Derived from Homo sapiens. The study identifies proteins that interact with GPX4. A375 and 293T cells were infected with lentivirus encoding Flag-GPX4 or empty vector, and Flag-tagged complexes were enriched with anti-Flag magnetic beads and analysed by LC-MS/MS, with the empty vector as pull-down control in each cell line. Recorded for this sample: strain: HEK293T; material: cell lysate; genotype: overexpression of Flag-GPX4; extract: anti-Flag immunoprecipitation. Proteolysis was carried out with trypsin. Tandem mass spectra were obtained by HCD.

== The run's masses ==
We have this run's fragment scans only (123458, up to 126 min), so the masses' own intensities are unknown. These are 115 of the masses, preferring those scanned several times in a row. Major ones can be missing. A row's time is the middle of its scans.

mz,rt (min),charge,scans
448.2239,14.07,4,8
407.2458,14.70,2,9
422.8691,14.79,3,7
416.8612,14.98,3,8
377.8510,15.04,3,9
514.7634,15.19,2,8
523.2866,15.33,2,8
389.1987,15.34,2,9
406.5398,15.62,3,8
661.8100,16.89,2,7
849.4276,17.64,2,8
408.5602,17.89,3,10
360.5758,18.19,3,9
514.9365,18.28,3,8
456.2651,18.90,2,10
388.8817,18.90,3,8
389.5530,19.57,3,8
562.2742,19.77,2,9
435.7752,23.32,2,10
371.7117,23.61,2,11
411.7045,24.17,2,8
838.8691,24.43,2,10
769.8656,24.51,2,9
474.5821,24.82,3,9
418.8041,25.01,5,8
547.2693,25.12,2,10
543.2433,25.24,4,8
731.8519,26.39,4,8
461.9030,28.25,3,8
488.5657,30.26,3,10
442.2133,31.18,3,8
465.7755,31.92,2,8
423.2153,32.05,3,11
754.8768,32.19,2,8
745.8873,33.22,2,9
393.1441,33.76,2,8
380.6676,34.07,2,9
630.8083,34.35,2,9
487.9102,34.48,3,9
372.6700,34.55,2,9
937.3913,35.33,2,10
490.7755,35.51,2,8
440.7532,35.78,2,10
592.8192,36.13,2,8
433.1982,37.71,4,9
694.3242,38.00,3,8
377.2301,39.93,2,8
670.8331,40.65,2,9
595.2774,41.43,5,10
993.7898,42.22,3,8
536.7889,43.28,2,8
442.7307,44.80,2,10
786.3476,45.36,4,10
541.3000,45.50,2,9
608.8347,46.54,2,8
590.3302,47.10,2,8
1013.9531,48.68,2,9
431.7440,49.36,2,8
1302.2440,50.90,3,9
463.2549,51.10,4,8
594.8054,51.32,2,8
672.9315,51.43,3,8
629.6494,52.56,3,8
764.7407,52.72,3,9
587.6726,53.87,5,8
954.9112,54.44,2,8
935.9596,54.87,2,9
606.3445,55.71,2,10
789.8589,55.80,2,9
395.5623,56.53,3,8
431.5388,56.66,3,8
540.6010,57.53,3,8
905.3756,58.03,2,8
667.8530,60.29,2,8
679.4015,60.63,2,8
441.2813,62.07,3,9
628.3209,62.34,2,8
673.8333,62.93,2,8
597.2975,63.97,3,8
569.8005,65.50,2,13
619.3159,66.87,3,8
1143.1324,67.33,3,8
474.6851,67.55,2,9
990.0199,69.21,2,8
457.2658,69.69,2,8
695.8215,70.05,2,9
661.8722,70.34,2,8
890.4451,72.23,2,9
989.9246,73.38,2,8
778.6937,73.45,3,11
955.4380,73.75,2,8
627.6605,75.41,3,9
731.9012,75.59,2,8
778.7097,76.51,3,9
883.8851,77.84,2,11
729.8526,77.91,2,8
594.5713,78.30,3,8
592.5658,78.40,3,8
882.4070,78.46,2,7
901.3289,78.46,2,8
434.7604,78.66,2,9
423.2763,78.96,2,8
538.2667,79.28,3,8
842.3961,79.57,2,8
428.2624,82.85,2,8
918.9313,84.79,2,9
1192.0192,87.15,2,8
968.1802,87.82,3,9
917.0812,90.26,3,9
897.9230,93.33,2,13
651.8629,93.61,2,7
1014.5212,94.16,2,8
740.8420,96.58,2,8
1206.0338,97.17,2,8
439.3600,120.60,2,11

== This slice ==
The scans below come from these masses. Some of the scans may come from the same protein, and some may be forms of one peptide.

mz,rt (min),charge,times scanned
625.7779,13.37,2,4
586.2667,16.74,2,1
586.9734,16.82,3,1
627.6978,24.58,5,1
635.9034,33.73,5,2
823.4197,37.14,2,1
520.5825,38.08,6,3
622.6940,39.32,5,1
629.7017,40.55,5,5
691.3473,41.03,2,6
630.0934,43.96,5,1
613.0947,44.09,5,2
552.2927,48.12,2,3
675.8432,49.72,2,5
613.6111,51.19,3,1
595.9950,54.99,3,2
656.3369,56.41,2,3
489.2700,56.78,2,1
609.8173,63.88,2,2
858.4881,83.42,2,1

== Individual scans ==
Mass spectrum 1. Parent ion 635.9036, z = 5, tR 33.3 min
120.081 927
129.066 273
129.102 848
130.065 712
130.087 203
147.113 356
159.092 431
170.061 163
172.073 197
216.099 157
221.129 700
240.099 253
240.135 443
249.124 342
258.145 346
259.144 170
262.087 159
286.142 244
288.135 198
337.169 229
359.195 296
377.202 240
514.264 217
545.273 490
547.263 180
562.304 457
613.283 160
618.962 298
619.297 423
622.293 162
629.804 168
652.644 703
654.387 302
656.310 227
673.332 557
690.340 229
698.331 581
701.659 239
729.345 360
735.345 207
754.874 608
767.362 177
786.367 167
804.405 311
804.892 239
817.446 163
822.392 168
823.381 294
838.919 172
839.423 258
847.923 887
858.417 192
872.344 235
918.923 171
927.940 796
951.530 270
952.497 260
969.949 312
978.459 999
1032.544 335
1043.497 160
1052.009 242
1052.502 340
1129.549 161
Proposed sequence: KETWQQGNTFTC[Carbamidomethyl]SVLHEGLHNH[Carbamidomethyl]HTEK
Estimated confidence: 60%
Could also be: KETWQQGNTFTC[Carbamidomethyl]SVLHEGLHNHH[Carbamidomethyl]TEK 5%; KETWQQGNTFTC[Carbamidomethyl]SVLHEGLH[Carbamidomethyl]NHHTEK 5%
Same sequence; the site is what is uncertain.
Assigned peaks (top candidate): {"120.081": "Imm-F", "129.102": "y1-H2O", "130.087": "y1-NH3", "147.113": "y1", "159.092": "Imm-W", "172.073": "internal GN", "216.099": "internal NT", "240.135": "b2-H2O", "249.124": "y4-NH3++", "258.145": "b2", "262.087": "internal TC[Carbamidomethyl]", "288.135": "internal TW", "337.169": "b5++", "359.195": "b3", "377.202": "y3", "514.264": "y4", "545.273": "b4", "618.962": "y15+++", "619.297": "y15+++ iso1", "629.804": "y10++", "652.644": "y16+++", "656.310": "b5-NH3", "673.332": "b5", "690.340": "y5-H2O", "698.331": "y11++", "701.659": "y17+++", "735.345": "y18+++", "754.874": "y12++", "804.405": "y13++", "822.392": "y6", "823.381": "b21+++", "838.919": "y14-H2O++", "839.423": "y14-NH3++", "847.923": "y14++", "858.417": "b7", "918.923": "y15-H2O++", "927.940": "y15++", "969.949": "y16-NH3++", "978.459": "y16++", "1043.497": "b18-H2O++", "1052.009": "y17++", "1052.502": "b18++", "1129.549": "y9"}

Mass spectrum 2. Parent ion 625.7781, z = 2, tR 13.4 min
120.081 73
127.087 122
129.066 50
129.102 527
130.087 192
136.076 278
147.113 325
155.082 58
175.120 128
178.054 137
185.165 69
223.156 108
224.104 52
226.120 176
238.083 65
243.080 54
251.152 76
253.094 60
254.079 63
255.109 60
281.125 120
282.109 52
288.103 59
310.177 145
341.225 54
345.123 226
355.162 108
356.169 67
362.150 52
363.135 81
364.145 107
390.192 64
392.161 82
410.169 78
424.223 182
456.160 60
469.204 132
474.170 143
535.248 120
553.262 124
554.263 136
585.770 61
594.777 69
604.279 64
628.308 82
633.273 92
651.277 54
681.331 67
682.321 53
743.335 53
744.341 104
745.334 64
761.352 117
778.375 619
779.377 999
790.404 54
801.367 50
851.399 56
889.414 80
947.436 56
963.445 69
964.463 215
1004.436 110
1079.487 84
Proposed sequence: [Delta:H(2)C(2)]-M[Oxidation]NGQPQENYK
Estimated confidence: 90%
Assigned peaks: {"129.102": "y1-H2O", "130.087": "y1-NH3", "136.076": "Imm-Y", "147.113": "y1", "224.104": "b2-CH4SO", "281.125": "b3-CH4SO", "288.103": "b2", "310.177": "y2", "345.123": "b3", "355.162": "internal PQE", "424.223": "y3", "456.160": "b4-NH3", "469.204": "internal PQEN", "535.248": "y4-H2O", "553.262": "y4", "681.331": "y5", "761.352": "y6-NH3", "778.375": "y6", "889.414": "y7-NH3", "963.445": "y8"}

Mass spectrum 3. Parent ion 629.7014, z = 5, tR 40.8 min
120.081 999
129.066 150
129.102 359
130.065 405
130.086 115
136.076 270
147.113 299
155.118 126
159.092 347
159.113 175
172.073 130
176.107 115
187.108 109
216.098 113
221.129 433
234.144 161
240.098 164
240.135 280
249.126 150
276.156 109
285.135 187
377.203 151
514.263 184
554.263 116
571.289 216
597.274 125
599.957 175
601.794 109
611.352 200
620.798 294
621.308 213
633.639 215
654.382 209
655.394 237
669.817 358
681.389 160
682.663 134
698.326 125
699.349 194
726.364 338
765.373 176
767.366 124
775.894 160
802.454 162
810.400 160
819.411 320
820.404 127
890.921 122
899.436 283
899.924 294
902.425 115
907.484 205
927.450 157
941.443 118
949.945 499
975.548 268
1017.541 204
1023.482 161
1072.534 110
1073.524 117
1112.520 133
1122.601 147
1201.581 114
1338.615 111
Proposed sequence: [Delta:H(2)C(2)]-KETWQQGNTFTC[Carbamidomethyl]SVLHEGLHNHHTEK
Estimated confidence: 85%
Assigned peaks: {"120.081": "Imm-F", "129.102": "y1-H2O", "130.086": "y1-NH3", "147.113": "y1", "155.118": "b1", "159.092": "Imm-W", "159.113": "internal SV-CO", "172.073": "internal GN", "187.108": "internal SV", "216.098": "internal NT", "249.126": "y4-NH3++", "276.156": "y2", "377.203": "y3", "514.263": "y4", "554.263": "b4-NH3", "571.289": "b4", "599.957": "y15+++", "633.639": "y16+++", "669.817": "y11++", "682.663": "y17+++", "699.349": "b5", "726.364": "y12++", "765.373": "y6", "775.894": "y13++", "810.400": "y14-H2O++", "819.411": "y14++", "890.921": "y15-NH3++", "899.436": "y15++", "902.425": "y7", "941.443": "y16-NH3++", "949.945": "y16++", "1023.482": "y17++", "1072.534": "y9", "1201.581": "y10", "1338.615": "y11"}

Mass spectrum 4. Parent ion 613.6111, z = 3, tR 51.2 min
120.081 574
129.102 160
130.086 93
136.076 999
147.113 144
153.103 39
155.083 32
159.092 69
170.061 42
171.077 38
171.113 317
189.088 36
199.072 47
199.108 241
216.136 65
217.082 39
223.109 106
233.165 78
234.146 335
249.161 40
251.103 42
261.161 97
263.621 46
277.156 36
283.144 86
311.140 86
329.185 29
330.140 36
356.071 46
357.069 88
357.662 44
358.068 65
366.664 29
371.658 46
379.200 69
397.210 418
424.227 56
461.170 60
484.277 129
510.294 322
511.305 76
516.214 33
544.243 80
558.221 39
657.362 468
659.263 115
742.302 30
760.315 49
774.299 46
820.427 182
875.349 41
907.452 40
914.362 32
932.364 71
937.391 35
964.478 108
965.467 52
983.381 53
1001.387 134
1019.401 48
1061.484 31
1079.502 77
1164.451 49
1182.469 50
Proposed sequence: TPPTM[Oxidation]DTDGSYFLYSK
Estimated confidence: 90%
Could also be: TPP[Oxidation]TMDTDGSYFLYSK 5%
Same sequence; the site is what is uncertain.
Assigned peaks (top candidate): {"120.081": "Imm-F", "129.102": "y1-H2O", "130.086": "y1-NH3", "136.076": "Imm-Y", "147.113": "y1", "171.113": "a2", "189.088": "internal DT-CO", "199.072": "internal DT-H2O", "199.108": "b2", "216.136": "y2-H2O", "217.082": "internal DT", "223.109": "internal SY-CO", "233.165": "internal FL-CO", "234.146": "y2", "249.161": "internal LY-CO", "251.103": "internal SY", "261.161": "internal FL", "277.156": "internal LY", "283.144": "internal YF-CO", "311.140": "internal YF", "329.185": "y5++", "379.200": "b4-H2O", "397.210": "b4", "424.227": "internal YFL", "461.170": "internal PTM[Oxidation]D", "510.294": "y4", "544.243": "b5", "558.221": "internal PPTM[Oxidation]D", "657.362": "y5", "742.302": "b7-H2O", "760.315": "b7", "820.427": "y6", "875.349": "b8", "907.452": "y7", "914.362": "b9-H2O", "932.364": "b9", "964.478": "y8", "1001.387": "b10-H2O", "1019.401": "b10", "1061.484": "y9-H2O", "1079.502": "y9", "1164.451": "b11-H2O", "1182.469": "b11"}

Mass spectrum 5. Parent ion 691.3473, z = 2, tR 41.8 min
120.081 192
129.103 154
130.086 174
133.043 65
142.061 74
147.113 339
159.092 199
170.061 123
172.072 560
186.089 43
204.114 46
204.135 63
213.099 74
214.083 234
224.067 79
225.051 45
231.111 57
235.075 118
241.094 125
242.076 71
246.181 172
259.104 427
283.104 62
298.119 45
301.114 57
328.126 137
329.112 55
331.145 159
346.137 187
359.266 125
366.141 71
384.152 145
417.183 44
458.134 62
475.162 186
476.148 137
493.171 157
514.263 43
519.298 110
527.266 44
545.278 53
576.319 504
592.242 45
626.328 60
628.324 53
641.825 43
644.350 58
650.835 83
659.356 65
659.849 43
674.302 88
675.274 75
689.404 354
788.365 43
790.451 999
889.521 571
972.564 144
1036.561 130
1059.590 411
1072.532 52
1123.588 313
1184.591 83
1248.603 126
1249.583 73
Proposed sequence: [Carbamidomethyl]-SNSM[Oxidation]VTLGC[Carbamidomethyl]LVK
Estimated confidence: 60%
Assigned peaks: {"129.103": "y1-H2O", "130.086": "y1-NH3", "133.043": "Imm-C(cam)", "147.113": "y1", "231.111": "a2", "235.075": "internal SM[Oxidation]", "241.094": "b2-H2O", "242.076": "b2-NH3", "246.181": "y2", "259.104": "b2", "328.126": "b3-H2O", "329.112": "b3-NH3", "331.145": "internal LGC[Carbamidomethyl]", "346.137": "b3", "359.266": "y3", "475.162": "b4-H2O", "476.148": "b4-NH3", "493.171": "b4", "519.298": "y4", "576.319": "y5", "592.242": "b5", "675.274": "b6-H2O", "689.404": "y6", "788.365": "b7-H2O", "790.451": "y7", "889.521": "y8", "972.564": "y9-CH4SO", "1036.561": "y9", "1059.590": "y10-CH4SO", "1123.588": "y10"}

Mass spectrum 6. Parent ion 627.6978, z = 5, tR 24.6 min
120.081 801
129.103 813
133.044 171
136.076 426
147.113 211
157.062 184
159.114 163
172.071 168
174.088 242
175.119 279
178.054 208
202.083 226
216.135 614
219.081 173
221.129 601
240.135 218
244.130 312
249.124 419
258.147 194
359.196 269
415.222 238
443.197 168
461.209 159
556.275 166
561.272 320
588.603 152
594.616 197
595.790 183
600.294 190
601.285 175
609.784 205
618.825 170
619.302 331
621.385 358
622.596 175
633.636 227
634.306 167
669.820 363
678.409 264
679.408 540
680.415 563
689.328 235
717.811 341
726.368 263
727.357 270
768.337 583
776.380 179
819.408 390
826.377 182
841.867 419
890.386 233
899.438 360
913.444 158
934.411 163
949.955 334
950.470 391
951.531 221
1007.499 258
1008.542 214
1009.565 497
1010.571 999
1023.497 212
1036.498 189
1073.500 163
Proposed sequence: KETW[Oxidation]QQGNTFTC[Carbamidomethyl]SVLHEGLHNHHTEK
Estimated confidence: 40%
Assigned peaks: {"120.081": "Imm-F", "129.103": "y1-H2O", "133.044": "Imm-C(cam)", "147.113": "y1", "240.135": "b2-H2O", "249.124": "y4-NH3++", "258.147": "b2", "359.196": "b3", "443.197": "y7-NH3++", "561.272": "b4", "601.285": "y10++", "609.784": "b10-H2O++", "633.636": "y16+++", "634.306": "y5-NH3", "669.820": "y11++", "689.328": "b5", "726.368": "y12++", "819.408": "y14++", "899.438": "y15++", "949.955": "y16++", "1023.497": "y17++"}

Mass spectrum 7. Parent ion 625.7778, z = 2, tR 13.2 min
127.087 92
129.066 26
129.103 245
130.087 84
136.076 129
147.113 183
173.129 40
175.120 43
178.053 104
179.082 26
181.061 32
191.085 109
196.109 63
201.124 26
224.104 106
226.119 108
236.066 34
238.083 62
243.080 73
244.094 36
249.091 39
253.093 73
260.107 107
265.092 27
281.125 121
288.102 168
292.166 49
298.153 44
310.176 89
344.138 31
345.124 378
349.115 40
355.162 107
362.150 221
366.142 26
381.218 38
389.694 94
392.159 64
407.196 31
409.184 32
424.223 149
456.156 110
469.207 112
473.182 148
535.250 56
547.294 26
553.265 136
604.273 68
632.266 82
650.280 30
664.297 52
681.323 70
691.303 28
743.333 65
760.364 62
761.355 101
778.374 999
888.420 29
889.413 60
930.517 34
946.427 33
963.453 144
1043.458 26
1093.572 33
The same precursor as scan 2 and at about the same time. Shared peaks include that scan's b3, y1, y2, y3, y4, y5, y6 and y8.
Proposed sequence: [Delta:H(2)C(2)]-M[Oxidation]NGQPQENYK
Estimated confidence: 90%
Assigned peaks: {"129.103": "y1-H2O", "130.087": "y1-NH3", "136.076": "Imm-Y", "147.113": "y1", "224.104": "b2-CH4SO", "226.119": "internal QP", "244.094": "internal EN", "260.107": "a2", "281.125": "b3-CH4SO", "288.102": "b2", "292.166": "y2-H2O", "310.176": "y2", "345.124": "b3", "355.162": "internal PQE", "389.694": "y6++", "407.196": "y3-NH3", "409.184": "b4-CH4SO", "424.223": "y3", "456.156": "b4-NH3", "469.207": "internal PQEN", "473.182": "b4", "535.250": "y4-H2O", "553.265": "y4", "632.266": "internal PQENY", "664.297": "y5-NH3", "681.323": "y5", "760.364": "y6-H2O", "761.355": "y6-NH3", "778.374": "y6", "888.420": "y7-H2O", "889.413": "y7-NH3", "946.427": "y8-NH3", "963.453": "y8"}

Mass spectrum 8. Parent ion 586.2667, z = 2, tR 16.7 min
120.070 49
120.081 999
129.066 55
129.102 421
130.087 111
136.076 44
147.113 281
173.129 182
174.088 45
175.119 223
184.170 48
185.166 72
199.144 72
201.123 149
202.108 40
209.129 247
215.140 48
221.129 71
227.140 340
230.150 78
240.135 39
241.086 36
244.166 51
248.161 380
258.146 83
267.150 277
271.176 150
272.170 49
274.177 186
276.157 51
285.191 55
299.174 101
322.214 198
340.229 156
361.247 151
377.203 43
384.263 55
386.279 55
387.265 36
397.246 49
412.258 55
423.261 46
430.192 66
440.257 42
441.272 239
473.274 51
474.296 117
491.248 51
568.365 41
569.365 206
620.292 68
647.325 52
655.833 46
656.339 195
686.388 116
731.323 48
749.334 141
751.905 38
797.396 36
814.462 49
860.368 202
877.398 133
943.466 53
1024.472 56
Proposed sequence: FFQEENTEK
Estimated confidence: 99%
Protein: 26S proteasome non-ATPase regulatory subunit 12 (PSMD12, O00232)
Assigned peaks: {"120.081": "Imm-F", "129.102": "y1-H2O", "130.087": "y1-NH3", "147.113": "y1", "258.146": "y2-H2O", "267.150": "a2", "276.157": "y2", "377.203": "y3", "430.192": "y7-H2O++", "491.248": "y4", "620.292": "y5", "731.323": "y6-H2O", "749.334": "y6", "860.368": "y7-NH3", "877.398": "y7", "1024.472": "y8"}

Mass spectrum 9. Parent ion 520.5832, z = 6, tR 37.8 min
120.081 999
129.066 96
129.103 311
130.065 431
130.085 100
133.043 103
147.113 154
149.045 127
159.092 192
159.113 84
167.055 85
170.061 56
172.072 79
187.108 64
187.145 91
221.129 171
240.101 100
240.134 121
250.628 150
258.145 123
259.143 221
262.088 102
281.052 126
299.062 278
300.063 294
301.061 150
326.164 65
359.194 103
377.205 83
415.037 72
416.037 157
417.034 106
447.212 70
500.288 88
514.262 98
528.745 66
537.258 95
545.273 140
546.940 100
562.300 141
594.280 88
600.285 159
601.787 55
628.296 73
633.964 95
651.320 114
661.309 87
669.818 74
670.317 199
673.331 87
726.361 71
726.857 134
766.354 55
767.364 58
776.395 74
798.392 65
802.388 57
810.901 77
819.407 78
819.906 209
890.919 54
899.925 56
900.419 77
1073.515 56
Relative to scan 3, the neutral mass is about 26.02 Da lighter. Shared peaks include that scan's y1, y3, y4, y11++, y12++ and y14++. Moved by the same mass: that scan's b4 to 545.273, b5 to 673.331.
Proposed sequence: KETWQQGNTFTC[Carbamidomethyl]SVLHEGLHNHHTEK
Estimated confidence: 99%
Assigned peaks: {"120.081": "Imm-F", "129.103": "y1-H2O", "130.085": "y1-NH3", "133.043": "Imm-C(cam)", "147.113": "y1", "159.092": "Imm-W", "240.134": "b2-H2O", "258.145": "b2", "326.164": "y5++", "359.194": "b3", "377.205": "y3", "514.262": "y4", "528.745": "b9-NH3++", "537.258": "b9++", "545.273": "b4", "601.787": "b10-H2O++", "651.320": "y5", "661.309": "b11++", "669.818": "y11++", "673.331": "b5", "726.361": "y12++", "810.901": "y14-NH3++", "819.407": "y14++", "890.919": "b15++"}

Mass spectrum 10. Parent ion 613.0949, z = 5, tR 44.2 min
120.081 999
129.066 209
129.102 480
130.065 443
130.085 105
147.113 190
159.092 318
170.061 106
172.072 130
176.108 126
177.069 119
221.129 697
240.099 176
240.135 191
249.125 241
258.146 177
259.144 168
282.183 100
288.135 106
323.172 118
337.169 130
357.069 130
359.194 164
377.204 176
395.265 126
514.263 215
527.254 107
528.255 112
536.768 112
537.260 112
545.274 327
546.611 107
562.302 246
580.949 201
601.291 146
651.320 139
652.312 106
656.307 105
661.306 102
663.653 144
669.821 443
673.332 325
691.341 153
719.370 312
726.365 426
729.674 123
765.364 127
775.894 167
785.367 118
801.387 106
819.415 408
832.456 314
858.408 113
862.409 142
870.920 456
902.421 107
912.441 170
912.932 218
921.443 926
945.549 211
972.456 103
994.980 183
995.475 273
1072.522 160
Relative to scan 9, this peptide measures about 57.02 Da lighter. The peaks in common include scan 9's b11++, y1, y3, y4, y5, y11++, y12++ and y14++. Moved by the same mass, divided by the ion's charge: that scan's b15++ to 862.409.
Proposed sequence: KETWQQGNTFTCSVLHEGLHNHHTEK
Estimated confidence: 99%
Assigned peaks: {"120.081": "Imm-F", "129.102": "y1-H2O", "130.065": "y2-NH3++", "130.085": "y1-NH3", "147.113": "y1", "159.092": "Imm-W", "172.072": "internal GN", "240.135": "b2-H2O", "249.125": "y4-NH3++", "258.146": "b2", "288.135": "internal TW", "337.169": "b5++", "359.194": "b3", "377.204": "y3", "514.263": "y4", "527.254": "b4-H2O", "528.255": "b4-NH3", "536.768": "y9++", "537.260": "b9++", "545.274": "b4", "546.611": "y14+++", "580.949": "y15+++", "601.291": "y10++", "651.320": "y5", "652.312": "b11-H2O++", "656.307": "b5-NH3", "661.306": "b11++", "663.653": "y17+++", "669.821": "y11++", "673.332": "b5", "726.365": "y12++", "765.364": "y6", "775.894": "y13++", "801.387": "b6", "819.415": "y14++", "858.408": "b7", "862.409": "b15++", "870.920": "y15++", "902.421": "y7", "912.441": "y16-H2O++", "912.932": "y16-NH3++", "921.443": "y16++", "972.456": "b8", "994.980": "y17++", "995.475": "b17++", "1072.522": "y9"}

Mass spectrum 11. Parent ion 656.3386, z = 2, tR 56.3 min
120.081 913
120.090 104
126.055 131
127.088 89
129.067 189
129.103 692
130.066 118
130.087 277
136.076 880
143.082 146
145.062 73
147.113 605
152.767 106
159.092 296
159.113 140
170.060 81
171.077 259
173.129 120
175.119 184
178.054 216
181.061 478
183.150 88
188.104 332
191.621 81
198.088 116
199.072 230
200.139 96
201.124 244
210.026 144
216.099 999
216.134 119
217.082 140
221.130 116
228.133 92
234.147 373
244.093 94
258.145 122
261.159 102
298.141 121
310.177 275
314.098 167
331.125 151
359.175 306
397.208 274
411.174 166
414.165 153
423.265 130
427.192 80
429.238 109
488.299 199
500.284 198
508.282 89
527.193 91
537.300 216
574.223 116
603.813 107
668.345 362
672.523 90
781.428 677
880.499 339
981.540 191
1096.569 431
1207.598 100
Proposed sequence: SQDTVLMNLYK
Estimated confidence: 99%
Protein: Pre-rRNA-processing protein TSR1 homolog (TSR1, Q2NL82)
Assigned peaks: {"129.103": "y1-H2O", "130.087": "y1-NH3", "136.076": "Imm-Y", "147.113": "y1", "173.129": "internal TV-CO", "188.104": "a2", "198.088": "b2-H2O", "199.072": "b2-NH3", "200.139": "internal NL-CO", "201.124": "internal TV", "216.099": "b2", "217.082": "internal DT", "228.133": "internal NL", "244.093": "internal QD", "310.177": "y2", "314.098": "b3-NH3", "331.125": "b3", "359.175": "internal LMN", "414.165": "b4-H2O", "423.265": "y3", "429.238": "internal DTVL", "537.300": "y4", "603.813": "y10-H2O++", "668.345": "y5", "781.428": "y6", "880.499": "y7", "981.540": "y8", "1096.569": "y9", "1207.598": "y10-NH3"}

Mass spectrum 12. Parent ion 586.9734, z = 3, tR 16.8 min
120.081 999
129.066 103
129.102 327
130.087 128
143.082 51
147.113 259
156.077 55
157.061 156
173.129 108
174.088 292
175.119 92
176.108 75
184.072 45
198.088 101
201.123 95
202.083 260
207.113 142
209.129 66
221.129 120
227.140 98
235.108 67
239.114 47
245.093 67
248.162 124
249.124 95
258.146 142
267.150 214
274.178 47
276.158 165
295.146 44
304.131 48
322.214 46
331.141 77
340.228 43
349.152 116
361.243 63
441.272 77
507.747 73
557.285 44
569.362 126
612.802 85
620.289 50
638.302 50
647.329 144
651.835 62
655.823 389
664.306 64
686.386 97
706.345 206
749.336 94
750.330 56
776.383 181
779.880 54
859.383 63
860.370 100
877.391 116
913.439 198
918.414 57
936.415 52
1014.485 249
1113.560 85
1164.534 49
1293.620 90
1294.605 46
Proposed sequence: KINTKFFQEENTEK isolated at M+3
Estimated confidence: 90%
Protein: 26S proteasome non-ATPase regulatory subunit 12 (PSMD12, O00232)
Assigned peaks: {"120.081": "Imm-F", "129.102": "y1-H2O", "130.087": "y1-NH3", "147.113": "y1", "258.146": "y2-H2O", "276.158": "y2", "620.289": "y5", "749.336": "y6", "859.383": "y7-H2O", "860.370": "y7-NH3", "877.391": "y7"}

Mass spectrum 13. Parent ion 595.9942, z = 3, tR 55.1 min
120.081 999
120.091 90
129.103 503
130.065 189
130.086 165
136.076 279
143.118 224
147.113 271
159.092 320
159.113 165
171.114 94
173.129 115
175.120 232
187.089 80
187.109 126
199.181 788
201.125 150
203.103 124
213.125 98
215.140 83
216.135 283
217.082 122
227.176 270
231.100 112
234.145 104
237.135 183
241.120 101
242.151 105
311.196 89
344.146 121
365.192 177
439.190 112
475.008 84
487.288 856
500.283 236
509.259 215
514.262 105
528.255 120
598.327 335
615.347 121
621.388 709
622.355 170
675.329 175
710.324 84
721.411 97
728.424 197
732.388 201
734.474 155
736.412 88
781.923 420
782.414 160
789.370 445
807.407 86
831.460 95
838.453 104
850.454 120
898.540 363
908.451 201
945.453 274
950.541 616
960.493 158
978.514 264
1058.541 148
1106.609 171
Proposed sequence: VHQYFNVGLIQP[Oxidation]GAVK
Estimated confidence: 70%
Protein: Complement C3 (C3, Q2UVX4, Bos taurus), a common contaminant, if the peptide is right
Assigned peaks: {"120.081": "Imm-F", "129.103": "y1-H2O", "130.086": "y1-NH3", "136.076": "Imm-Y", "147.113": "y1", "159.113": "y3++", "237.135": "b2", "365.192": "b3", "487.288": "y5", "528.255": "b4", "598.327": "y6-NH3", "615.347": "y6", "675.329": "b5", "728.424": "y7", "789.370": "b6", "898.540": "y9", "945.453": "b8", "1058.541": "b9"}

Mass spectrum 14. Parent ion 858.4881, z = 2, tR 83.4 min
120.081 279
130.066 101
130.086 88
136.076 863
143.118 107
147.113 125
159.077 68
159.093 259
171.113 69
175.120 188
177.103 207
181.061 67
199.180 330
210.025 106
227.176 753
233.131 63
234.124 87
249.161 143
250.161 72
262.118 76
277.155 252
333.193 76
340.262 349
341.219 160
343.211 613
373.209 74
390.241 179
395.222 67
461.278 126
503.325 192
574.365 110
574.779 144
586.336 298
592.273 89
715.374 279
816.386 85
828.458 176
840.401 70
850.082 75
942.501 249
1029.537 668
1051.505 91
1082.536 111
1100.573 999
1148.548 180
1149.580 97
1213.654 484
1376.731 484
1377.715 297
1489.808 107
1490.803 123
Proposed sequence: LLIYLASNLESGVPAR
Estimated confidence: 99%
Assigned peaks: {"136.076": "Imm-Y", "159.077": "internal AS", "175.120": "y1", "199.180": "a2", "227.176": "b2", "249.161": "internal IY-CO", "277.155": "internal IY", "340.262": "b3", "343.211": "y3", "390.241": "internal LIY", "461.278": "internal IYLA", "503.325": "b4", "586.336": "y6", "715.374": "y7", "828.458": "y8", "942.501": "y9", "1029.537": "y10", "1100.573": "y11", "1213.654": "y12", "1376.731": "y13", "1489.808": "y14", "1490.803": "y14 iso1"}

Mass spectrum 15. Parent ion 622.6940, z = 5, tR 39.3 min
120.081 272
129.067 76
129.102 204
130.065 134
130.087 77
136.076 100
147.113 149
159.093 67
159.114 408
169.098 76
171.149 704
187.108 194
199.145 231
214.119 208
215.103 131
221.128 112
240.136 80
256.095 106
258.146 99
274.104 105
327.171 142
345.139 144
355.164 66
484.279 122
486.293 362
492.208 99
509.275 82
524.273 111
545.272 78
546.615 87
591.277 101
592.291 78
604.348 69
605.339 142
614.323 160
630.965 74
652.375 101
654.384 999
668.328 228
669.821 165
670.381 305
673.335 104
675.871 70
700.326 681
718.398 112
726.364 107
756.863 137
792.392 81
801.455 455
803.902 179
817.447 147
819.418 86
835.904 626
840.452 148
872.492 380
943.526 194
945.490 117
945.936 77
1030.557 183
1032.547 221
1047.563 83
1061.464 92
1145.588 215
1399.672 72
Proposed sequence: KETWQQGNTFTC[Trioxidation]SVLHEGLHNHHTEK
Estimated confidence: 35%
Assigned peaks: {"120.081": "Imm-F", "129.102": "y1-H2O", "130.087": "y1-NH3", "147.113": "y1", "159.093": "Imm-W", "240.136": "b2-H2O", "258.146": "b2", "545.272": "b4", "546.615": "y14+++", "592.291": "y10-H2O++", "669.821": "y11++", "673.335": "b5", "726.364": "y12++", "819.418": "y14++", "945.936": "b16-H2O++"}

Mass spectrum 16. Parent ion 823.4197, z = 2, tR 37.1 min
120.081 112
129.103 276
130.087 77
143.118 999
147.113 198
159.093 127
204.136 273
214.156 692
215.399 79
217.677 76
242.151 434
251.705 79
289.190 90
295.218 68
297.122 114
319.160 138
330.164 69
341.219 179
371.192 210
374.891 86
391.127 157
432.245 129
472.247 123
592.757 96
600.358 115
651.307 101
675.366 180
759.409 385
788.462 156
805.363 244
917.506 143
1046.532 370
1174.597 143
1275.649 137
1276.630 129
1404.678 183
Proposed sequence: [Carbamidomethyl]-LAETQEEISAEVAAK
Estimated confidence: 65%
Protein: Putative RNA-binding protein Luc7-like 2 (LUC7L2, Q9Y383), if the peptide is right
Assigned peaks: {"129.103": "y1-H2O", "130.087": "y1-NH3", "143.118": "a1", "147.113": "y1", "214.156": "a2", "242.151": "b2", "289.190": "y3", "330.164": "internal EIS", "371.192": "b3", "472.247": "b4", "675.366": "y7", "788.462": "y8", "917.506": "y9", "1046.532": "y10", "1174.597": "y11", "1275.649": "y12", "1404.678": "y13"}

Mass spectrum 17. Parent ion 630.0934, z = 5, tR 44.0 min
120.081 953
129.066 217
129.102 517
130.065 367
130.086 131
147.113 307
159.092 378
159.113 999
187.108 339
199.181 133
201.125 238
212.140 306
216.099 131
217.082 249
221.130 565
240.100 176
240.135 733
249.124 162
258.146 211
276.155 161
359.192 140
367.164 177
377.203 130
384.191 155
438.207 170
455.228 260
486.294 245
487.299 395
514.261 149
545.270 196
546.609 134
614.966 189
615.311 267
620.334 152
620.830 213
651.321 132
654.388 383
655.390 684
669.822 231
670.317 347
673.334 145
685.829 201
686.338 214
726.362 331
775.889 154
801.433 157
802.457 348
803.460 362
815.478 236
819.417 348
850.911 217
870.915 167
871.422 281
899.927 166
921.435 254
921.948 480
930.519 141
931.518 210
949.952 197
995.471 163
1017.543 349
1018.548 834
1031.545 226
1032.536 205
Proposed sequence: unknown

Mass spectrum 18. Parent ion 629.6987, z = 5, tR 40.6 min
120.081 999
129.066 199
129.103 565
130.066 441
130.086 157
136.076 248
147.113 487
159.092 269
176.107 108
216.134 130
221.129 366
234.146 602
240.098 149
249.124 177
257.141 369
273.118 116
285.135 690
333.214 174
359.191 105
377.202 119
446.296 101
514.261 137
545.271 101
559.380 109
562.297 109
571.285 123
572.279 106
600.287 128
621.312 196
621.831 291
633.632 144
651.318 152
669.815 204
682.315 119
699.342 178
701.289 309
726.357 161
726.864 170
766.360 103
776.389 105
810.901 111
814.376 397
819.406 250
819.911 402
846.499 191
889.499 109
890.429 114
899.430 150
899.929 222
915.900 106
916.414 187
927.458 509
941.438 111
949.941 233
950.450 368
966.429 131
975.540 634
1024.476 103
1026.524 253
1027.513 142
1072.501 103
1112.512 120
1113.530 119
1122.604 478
Proposed sequence: [Delta:H(2)C(2)]-KETWQQGNTFTC[Carbamidomethyl]SVLHEGLHNHHTEK
Estimated confidence: 25%
Assigned peaks: {"120.081": "Imm-F", "129.103": "y1-H2O", "130.066": "y2-NH3++", "130.086": "y1-NH3", "147.113": "y1", "159.092": "Imm-W", "273.118": "internal GNT", "359.191": "y3-H2O", "377.202": "y3", "514.261": "y4", "571.285": "b4", "633.632": "y16+++", "651.318": "y5", "669.815": "y11++", "682.315": "b5-NH3", "699.342": "b5", "726.357": "y12++", "726.864": "y12++ iso1", "810.901": "y14-NH3++", "819.406": "y14++", "819.911": "y14++ iso1", "899.430": "y15++", "899.929": "y15++ iso1", "941.438": "y16-NH3++", "949.941": "y16++", "950.450": "y16++ iso1"}

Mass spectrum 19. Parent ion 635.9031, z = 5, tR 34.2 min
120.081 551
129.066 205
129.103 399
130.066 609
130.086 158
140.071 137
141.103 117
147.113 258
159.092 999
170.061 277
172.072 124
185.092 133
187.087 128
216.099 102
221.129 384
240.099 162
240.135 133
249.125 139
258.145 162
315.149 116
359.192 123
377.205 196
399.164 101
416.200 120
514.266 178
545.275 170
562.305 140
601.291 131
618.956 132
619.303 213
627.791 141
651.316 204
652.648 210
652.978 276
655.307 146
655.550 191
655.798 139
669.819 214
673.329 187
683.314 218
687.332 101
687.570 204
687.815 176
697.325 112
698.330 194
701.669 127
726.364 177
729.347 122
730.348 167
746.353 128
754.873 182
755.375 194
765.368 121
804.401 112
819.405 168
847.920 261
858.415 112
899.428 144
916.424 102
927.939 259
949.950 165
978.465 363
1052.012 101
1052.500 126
Proposed sequence: KETWQQGNTFTC[Carbamidomethyl]SVLH[Carbamidomethyl]EGLHNHHTEK
Estimated confidence: 50%
Could also be: KETWQQGNTFTC[Carbamidomethyl]SVLHEGLH[Carbamidomethyl]NHHTEK 15%; KETWQQGNTFTC[Carbamidomethyl]SVLHE[Carbamidomethyl]GLHNHHTEK 5%
Same sequence; the site is what is uncertain.
Assigned peaks (top candidate): {"120.081": "Imm-F", "129.103": "y1-H2O", "130.066": "y2-NH3++", "130.086": "y1-NH3", "147.113": "y1", "159.092": "Imm-W", "172.072": "internal GN", "216.099": "internal NT", "240.135": "b2-H2O", "249.125": "y4-NH3++", "258.145": "b2", "315.149": "internal WQ", "359.192": "b3", "377.205": "y3", "514.266": "y4", "545.275": "b4", "601.291": "y10++", "618.956": "y15+++", "651.316": "y5", "652.648": "y16+++", "652.978": "y16+++ iso1", "673.329": "b5", "698.330": "y11++", "701.669": "y17+++", "746.353": "y12-NH3++", "754.873": "y12++", "755.375": "y12++ iso1", "765.368": "y6", "804.401": "y13++", "847.920": "y14++", "858.415": "b7", "927.939": "y15++", "978.465": "y16++", "1052.012": "y17++", "1052.500": "b17++"}

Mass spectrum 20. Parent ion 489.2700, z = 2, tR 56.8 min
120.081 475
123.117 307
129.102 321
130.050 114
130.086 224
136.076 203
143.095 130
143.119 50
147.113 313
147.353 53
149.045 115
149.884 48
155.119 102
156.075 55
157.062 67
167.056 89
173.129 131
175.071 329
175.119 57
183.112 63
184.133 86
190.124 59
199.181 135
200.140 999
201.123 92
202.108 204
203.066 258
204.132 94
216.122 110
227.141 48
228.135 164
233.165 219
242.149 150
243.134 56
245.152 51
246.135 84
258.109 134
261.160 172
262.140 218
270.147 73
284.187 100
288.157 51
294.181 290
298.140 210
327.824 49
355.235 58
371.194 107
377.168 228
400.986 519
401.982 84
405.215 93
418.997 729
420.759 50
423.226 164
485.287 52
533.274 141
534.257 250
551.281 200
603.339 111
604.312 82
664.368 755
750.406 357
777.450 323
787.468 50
Proposed sequence: unassigned

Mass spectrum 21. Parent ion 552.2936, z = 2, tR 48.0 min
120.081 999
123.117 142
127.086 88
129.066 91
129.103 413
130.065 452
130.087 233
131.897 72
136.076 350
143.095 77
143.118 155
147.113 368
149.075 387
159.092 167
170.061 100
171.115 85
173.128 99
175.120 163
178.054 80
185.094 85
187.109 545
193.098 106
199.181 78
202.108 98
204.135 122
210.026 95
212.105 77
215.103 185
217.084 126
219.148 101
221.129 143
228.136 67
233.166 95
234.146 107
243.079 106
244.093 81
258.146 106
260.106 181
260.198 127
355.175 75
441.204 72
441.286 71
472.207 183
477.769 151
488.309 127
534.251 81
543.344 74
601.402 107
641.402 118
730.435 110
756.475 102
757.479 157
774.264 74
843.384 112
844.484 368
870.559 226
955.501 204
Proposed sequence: MQNELDILK
Estimated confidence: 99%
Protein: Isoform 4 of Inhibitor of nuclear factor kappa-B kinase-interacting protein (IKBIP, Q70UQ0-4)
Assigned peaks: {"129.103": "y1-H2O", "130.087": "y1-NH3", "147.113": "y1", "243.079": "b2-NH3", "260.106": "b2", "260.198": "y2", "472.207": "internal NELD", "477.769": "y8-H2O++", "488.309": "y4", "601.402": "y5", "730.435": "y6", "844.484": "y7", "955.501": "y8-NH3"}

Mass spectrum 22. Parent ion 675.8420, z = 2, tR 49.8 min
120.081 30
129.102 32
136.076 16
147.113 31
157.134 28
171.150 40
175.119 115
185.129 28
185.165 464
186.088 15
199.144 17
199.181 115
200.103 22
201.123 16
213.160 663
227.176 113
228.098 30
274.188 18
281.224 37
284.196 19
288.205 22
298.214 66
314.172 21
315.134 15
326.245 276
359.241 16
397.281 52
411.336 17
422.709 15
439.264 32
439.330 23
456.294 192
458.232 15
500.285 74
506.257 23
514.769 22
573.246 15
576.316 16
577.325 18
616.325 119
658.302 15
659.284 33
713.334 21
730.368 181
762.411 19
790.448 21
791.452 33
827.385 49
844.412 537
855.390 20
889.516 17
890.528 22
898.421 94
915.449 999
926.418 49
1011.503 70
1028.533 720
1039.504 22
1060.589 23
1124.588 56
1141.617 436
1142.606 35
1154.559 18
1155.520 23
Proposed sequence: [Delta:H(2)C(2)]-SNSM[Oxidation]VTLGC[Carbamidomethyl]LVK
Estimated confidence: 40%
Assigned peaks: {"129.102": "y1-H2O", "147.113": "y1", "200.103": "a2", "228.098": "b2", "315.134": "b3", "576.316": "y5", "790.448": "y7", "889.516": "y8"}

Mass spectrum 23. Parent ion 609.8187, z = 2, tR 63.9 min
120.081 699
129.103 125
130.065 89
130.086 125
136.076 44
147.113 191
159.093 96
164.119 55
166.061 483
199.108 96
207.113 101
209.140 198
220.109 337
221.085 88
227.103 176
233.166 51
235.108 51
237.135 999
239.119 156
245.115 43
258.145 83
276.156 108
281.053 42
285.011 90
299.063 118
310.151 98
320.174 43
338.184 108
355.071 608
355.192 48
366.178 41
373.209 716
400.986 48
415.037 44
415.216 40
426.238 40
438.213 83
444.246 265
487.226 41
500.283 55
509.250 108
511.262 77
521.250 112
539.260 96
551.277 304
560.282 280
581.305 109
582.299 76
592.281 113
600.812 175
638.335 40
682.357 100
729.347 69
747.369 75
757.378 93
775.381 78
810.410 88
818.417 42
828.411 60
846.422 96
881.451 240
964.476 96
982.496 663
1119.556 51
Proposed sequence: VHTAQTHAPEK
Estimated confidence: 99%
Assigned peaks: {"129.103": "y1-H2O", "130.086": "y1-NH3", "147.113": "y1", "199.108": "internal PE-CO", "209.140": "a2", "227.103": "internal PE", "237.135": "b2", "258.145": "y2-H2O", "276.156": "y2", "310.151": "internal HTA", "320.174": "b3-H2O", "338.184": "b3", "373.209": "y3", "426.238": "y4-H2O", "438.213": "internal HTAQ", "444.246": "y4", "551.277": "y10-H2O++", "560.282": "y10++", "581.305": "y5", "600.812": "p-H2O++", "682.357": "y6", "757.378": "b7-H2O", "775.381": "b7", "810.410": "y7", "828.411": "b8-H2O", "846.422": "b8", "881.451": "y8", "964.476": "y9-H2O", "982.496": "y9", "1119.556": "y10"}

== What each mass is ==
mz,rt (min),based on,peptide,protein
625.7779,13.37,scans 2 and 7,[Delta:H(2)C(2)]-M[Oxidation]NGQPQENYK,-
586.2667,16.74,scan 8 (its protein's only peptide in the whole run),FFQEENTEK,PSMD12 (rests on one peptide)
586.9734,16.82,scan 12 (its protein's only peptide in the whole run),KINTKFFQEENTEK isolated at M+3,PSMD12 (rests on one peptide)
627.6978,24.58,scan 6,KETW[Oxidation]QQGNTFTC[Carbamidomethyl]SVLHEGLHNHHTEK (only a guess),-
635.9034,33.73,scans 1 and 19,KETWQQGNTFTC[Carbamidomethyl]SVLHEGLHNH[Carbamidomethyl]HTEK (uncertain),-
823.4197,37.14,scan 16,[Carbamidomethyl]-LAETQEEISAEVAAK (uncertain),"LUC7L2, if the peptide is right"
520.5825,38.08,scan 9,KETWQQGNTFTC[Carbamidomethyl]SVLHEGLHNHHTEK,-
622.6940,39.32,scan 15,KETWQQGNTFTC[Trioxidation]SVLHEGLHNHHTEK (only a guess),-
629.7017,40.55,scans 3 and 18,[Delta:H(2)C(2)]-KETWQQGNTFTC[Carbamidomethyl]SVLHEGLHNHHTEK,-
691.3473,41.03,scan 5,[Carbamidomethyl]-SNSM[Oxidation]VTLGC[Carbamidomethyl]LVK (uncertain),-
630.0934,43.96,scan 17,unknown,-
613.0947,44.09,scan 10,KETWQQGNTFTCSVLHEGLHNHHTEK,-
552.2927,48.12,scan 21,MQNELDILK,IKBIP
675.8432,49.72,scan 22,[Delta:H(2)C(2)]-SNSM[Oxidation]VTLGC[Carbamidomethyl]LVK (only a guess),-
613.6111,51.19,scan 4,TPPTM[Oxidation]DTDGSYFLYSK (site uncertain),-
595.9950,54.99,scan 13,VHQYFNVGLIQP[Oxidation]GAVK (uncertain),"C3 of Bos taurus, a contaminant, if the peptide is right"
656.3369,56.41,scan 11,SQDTVLMNLYK,TSR1
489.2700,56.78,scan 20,unknown,-
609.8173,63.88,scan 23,VHTAQTHAPEK,-
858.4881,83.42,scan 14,LLIYLASNLESGVPAR,-

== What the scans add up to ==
- Scans 8 and 12: 2 peptides of 26S proteasome non-ATPase regulatory subunit 12 (PSMD12, O00232). These scans cover residues 208-221 of its 456 residues.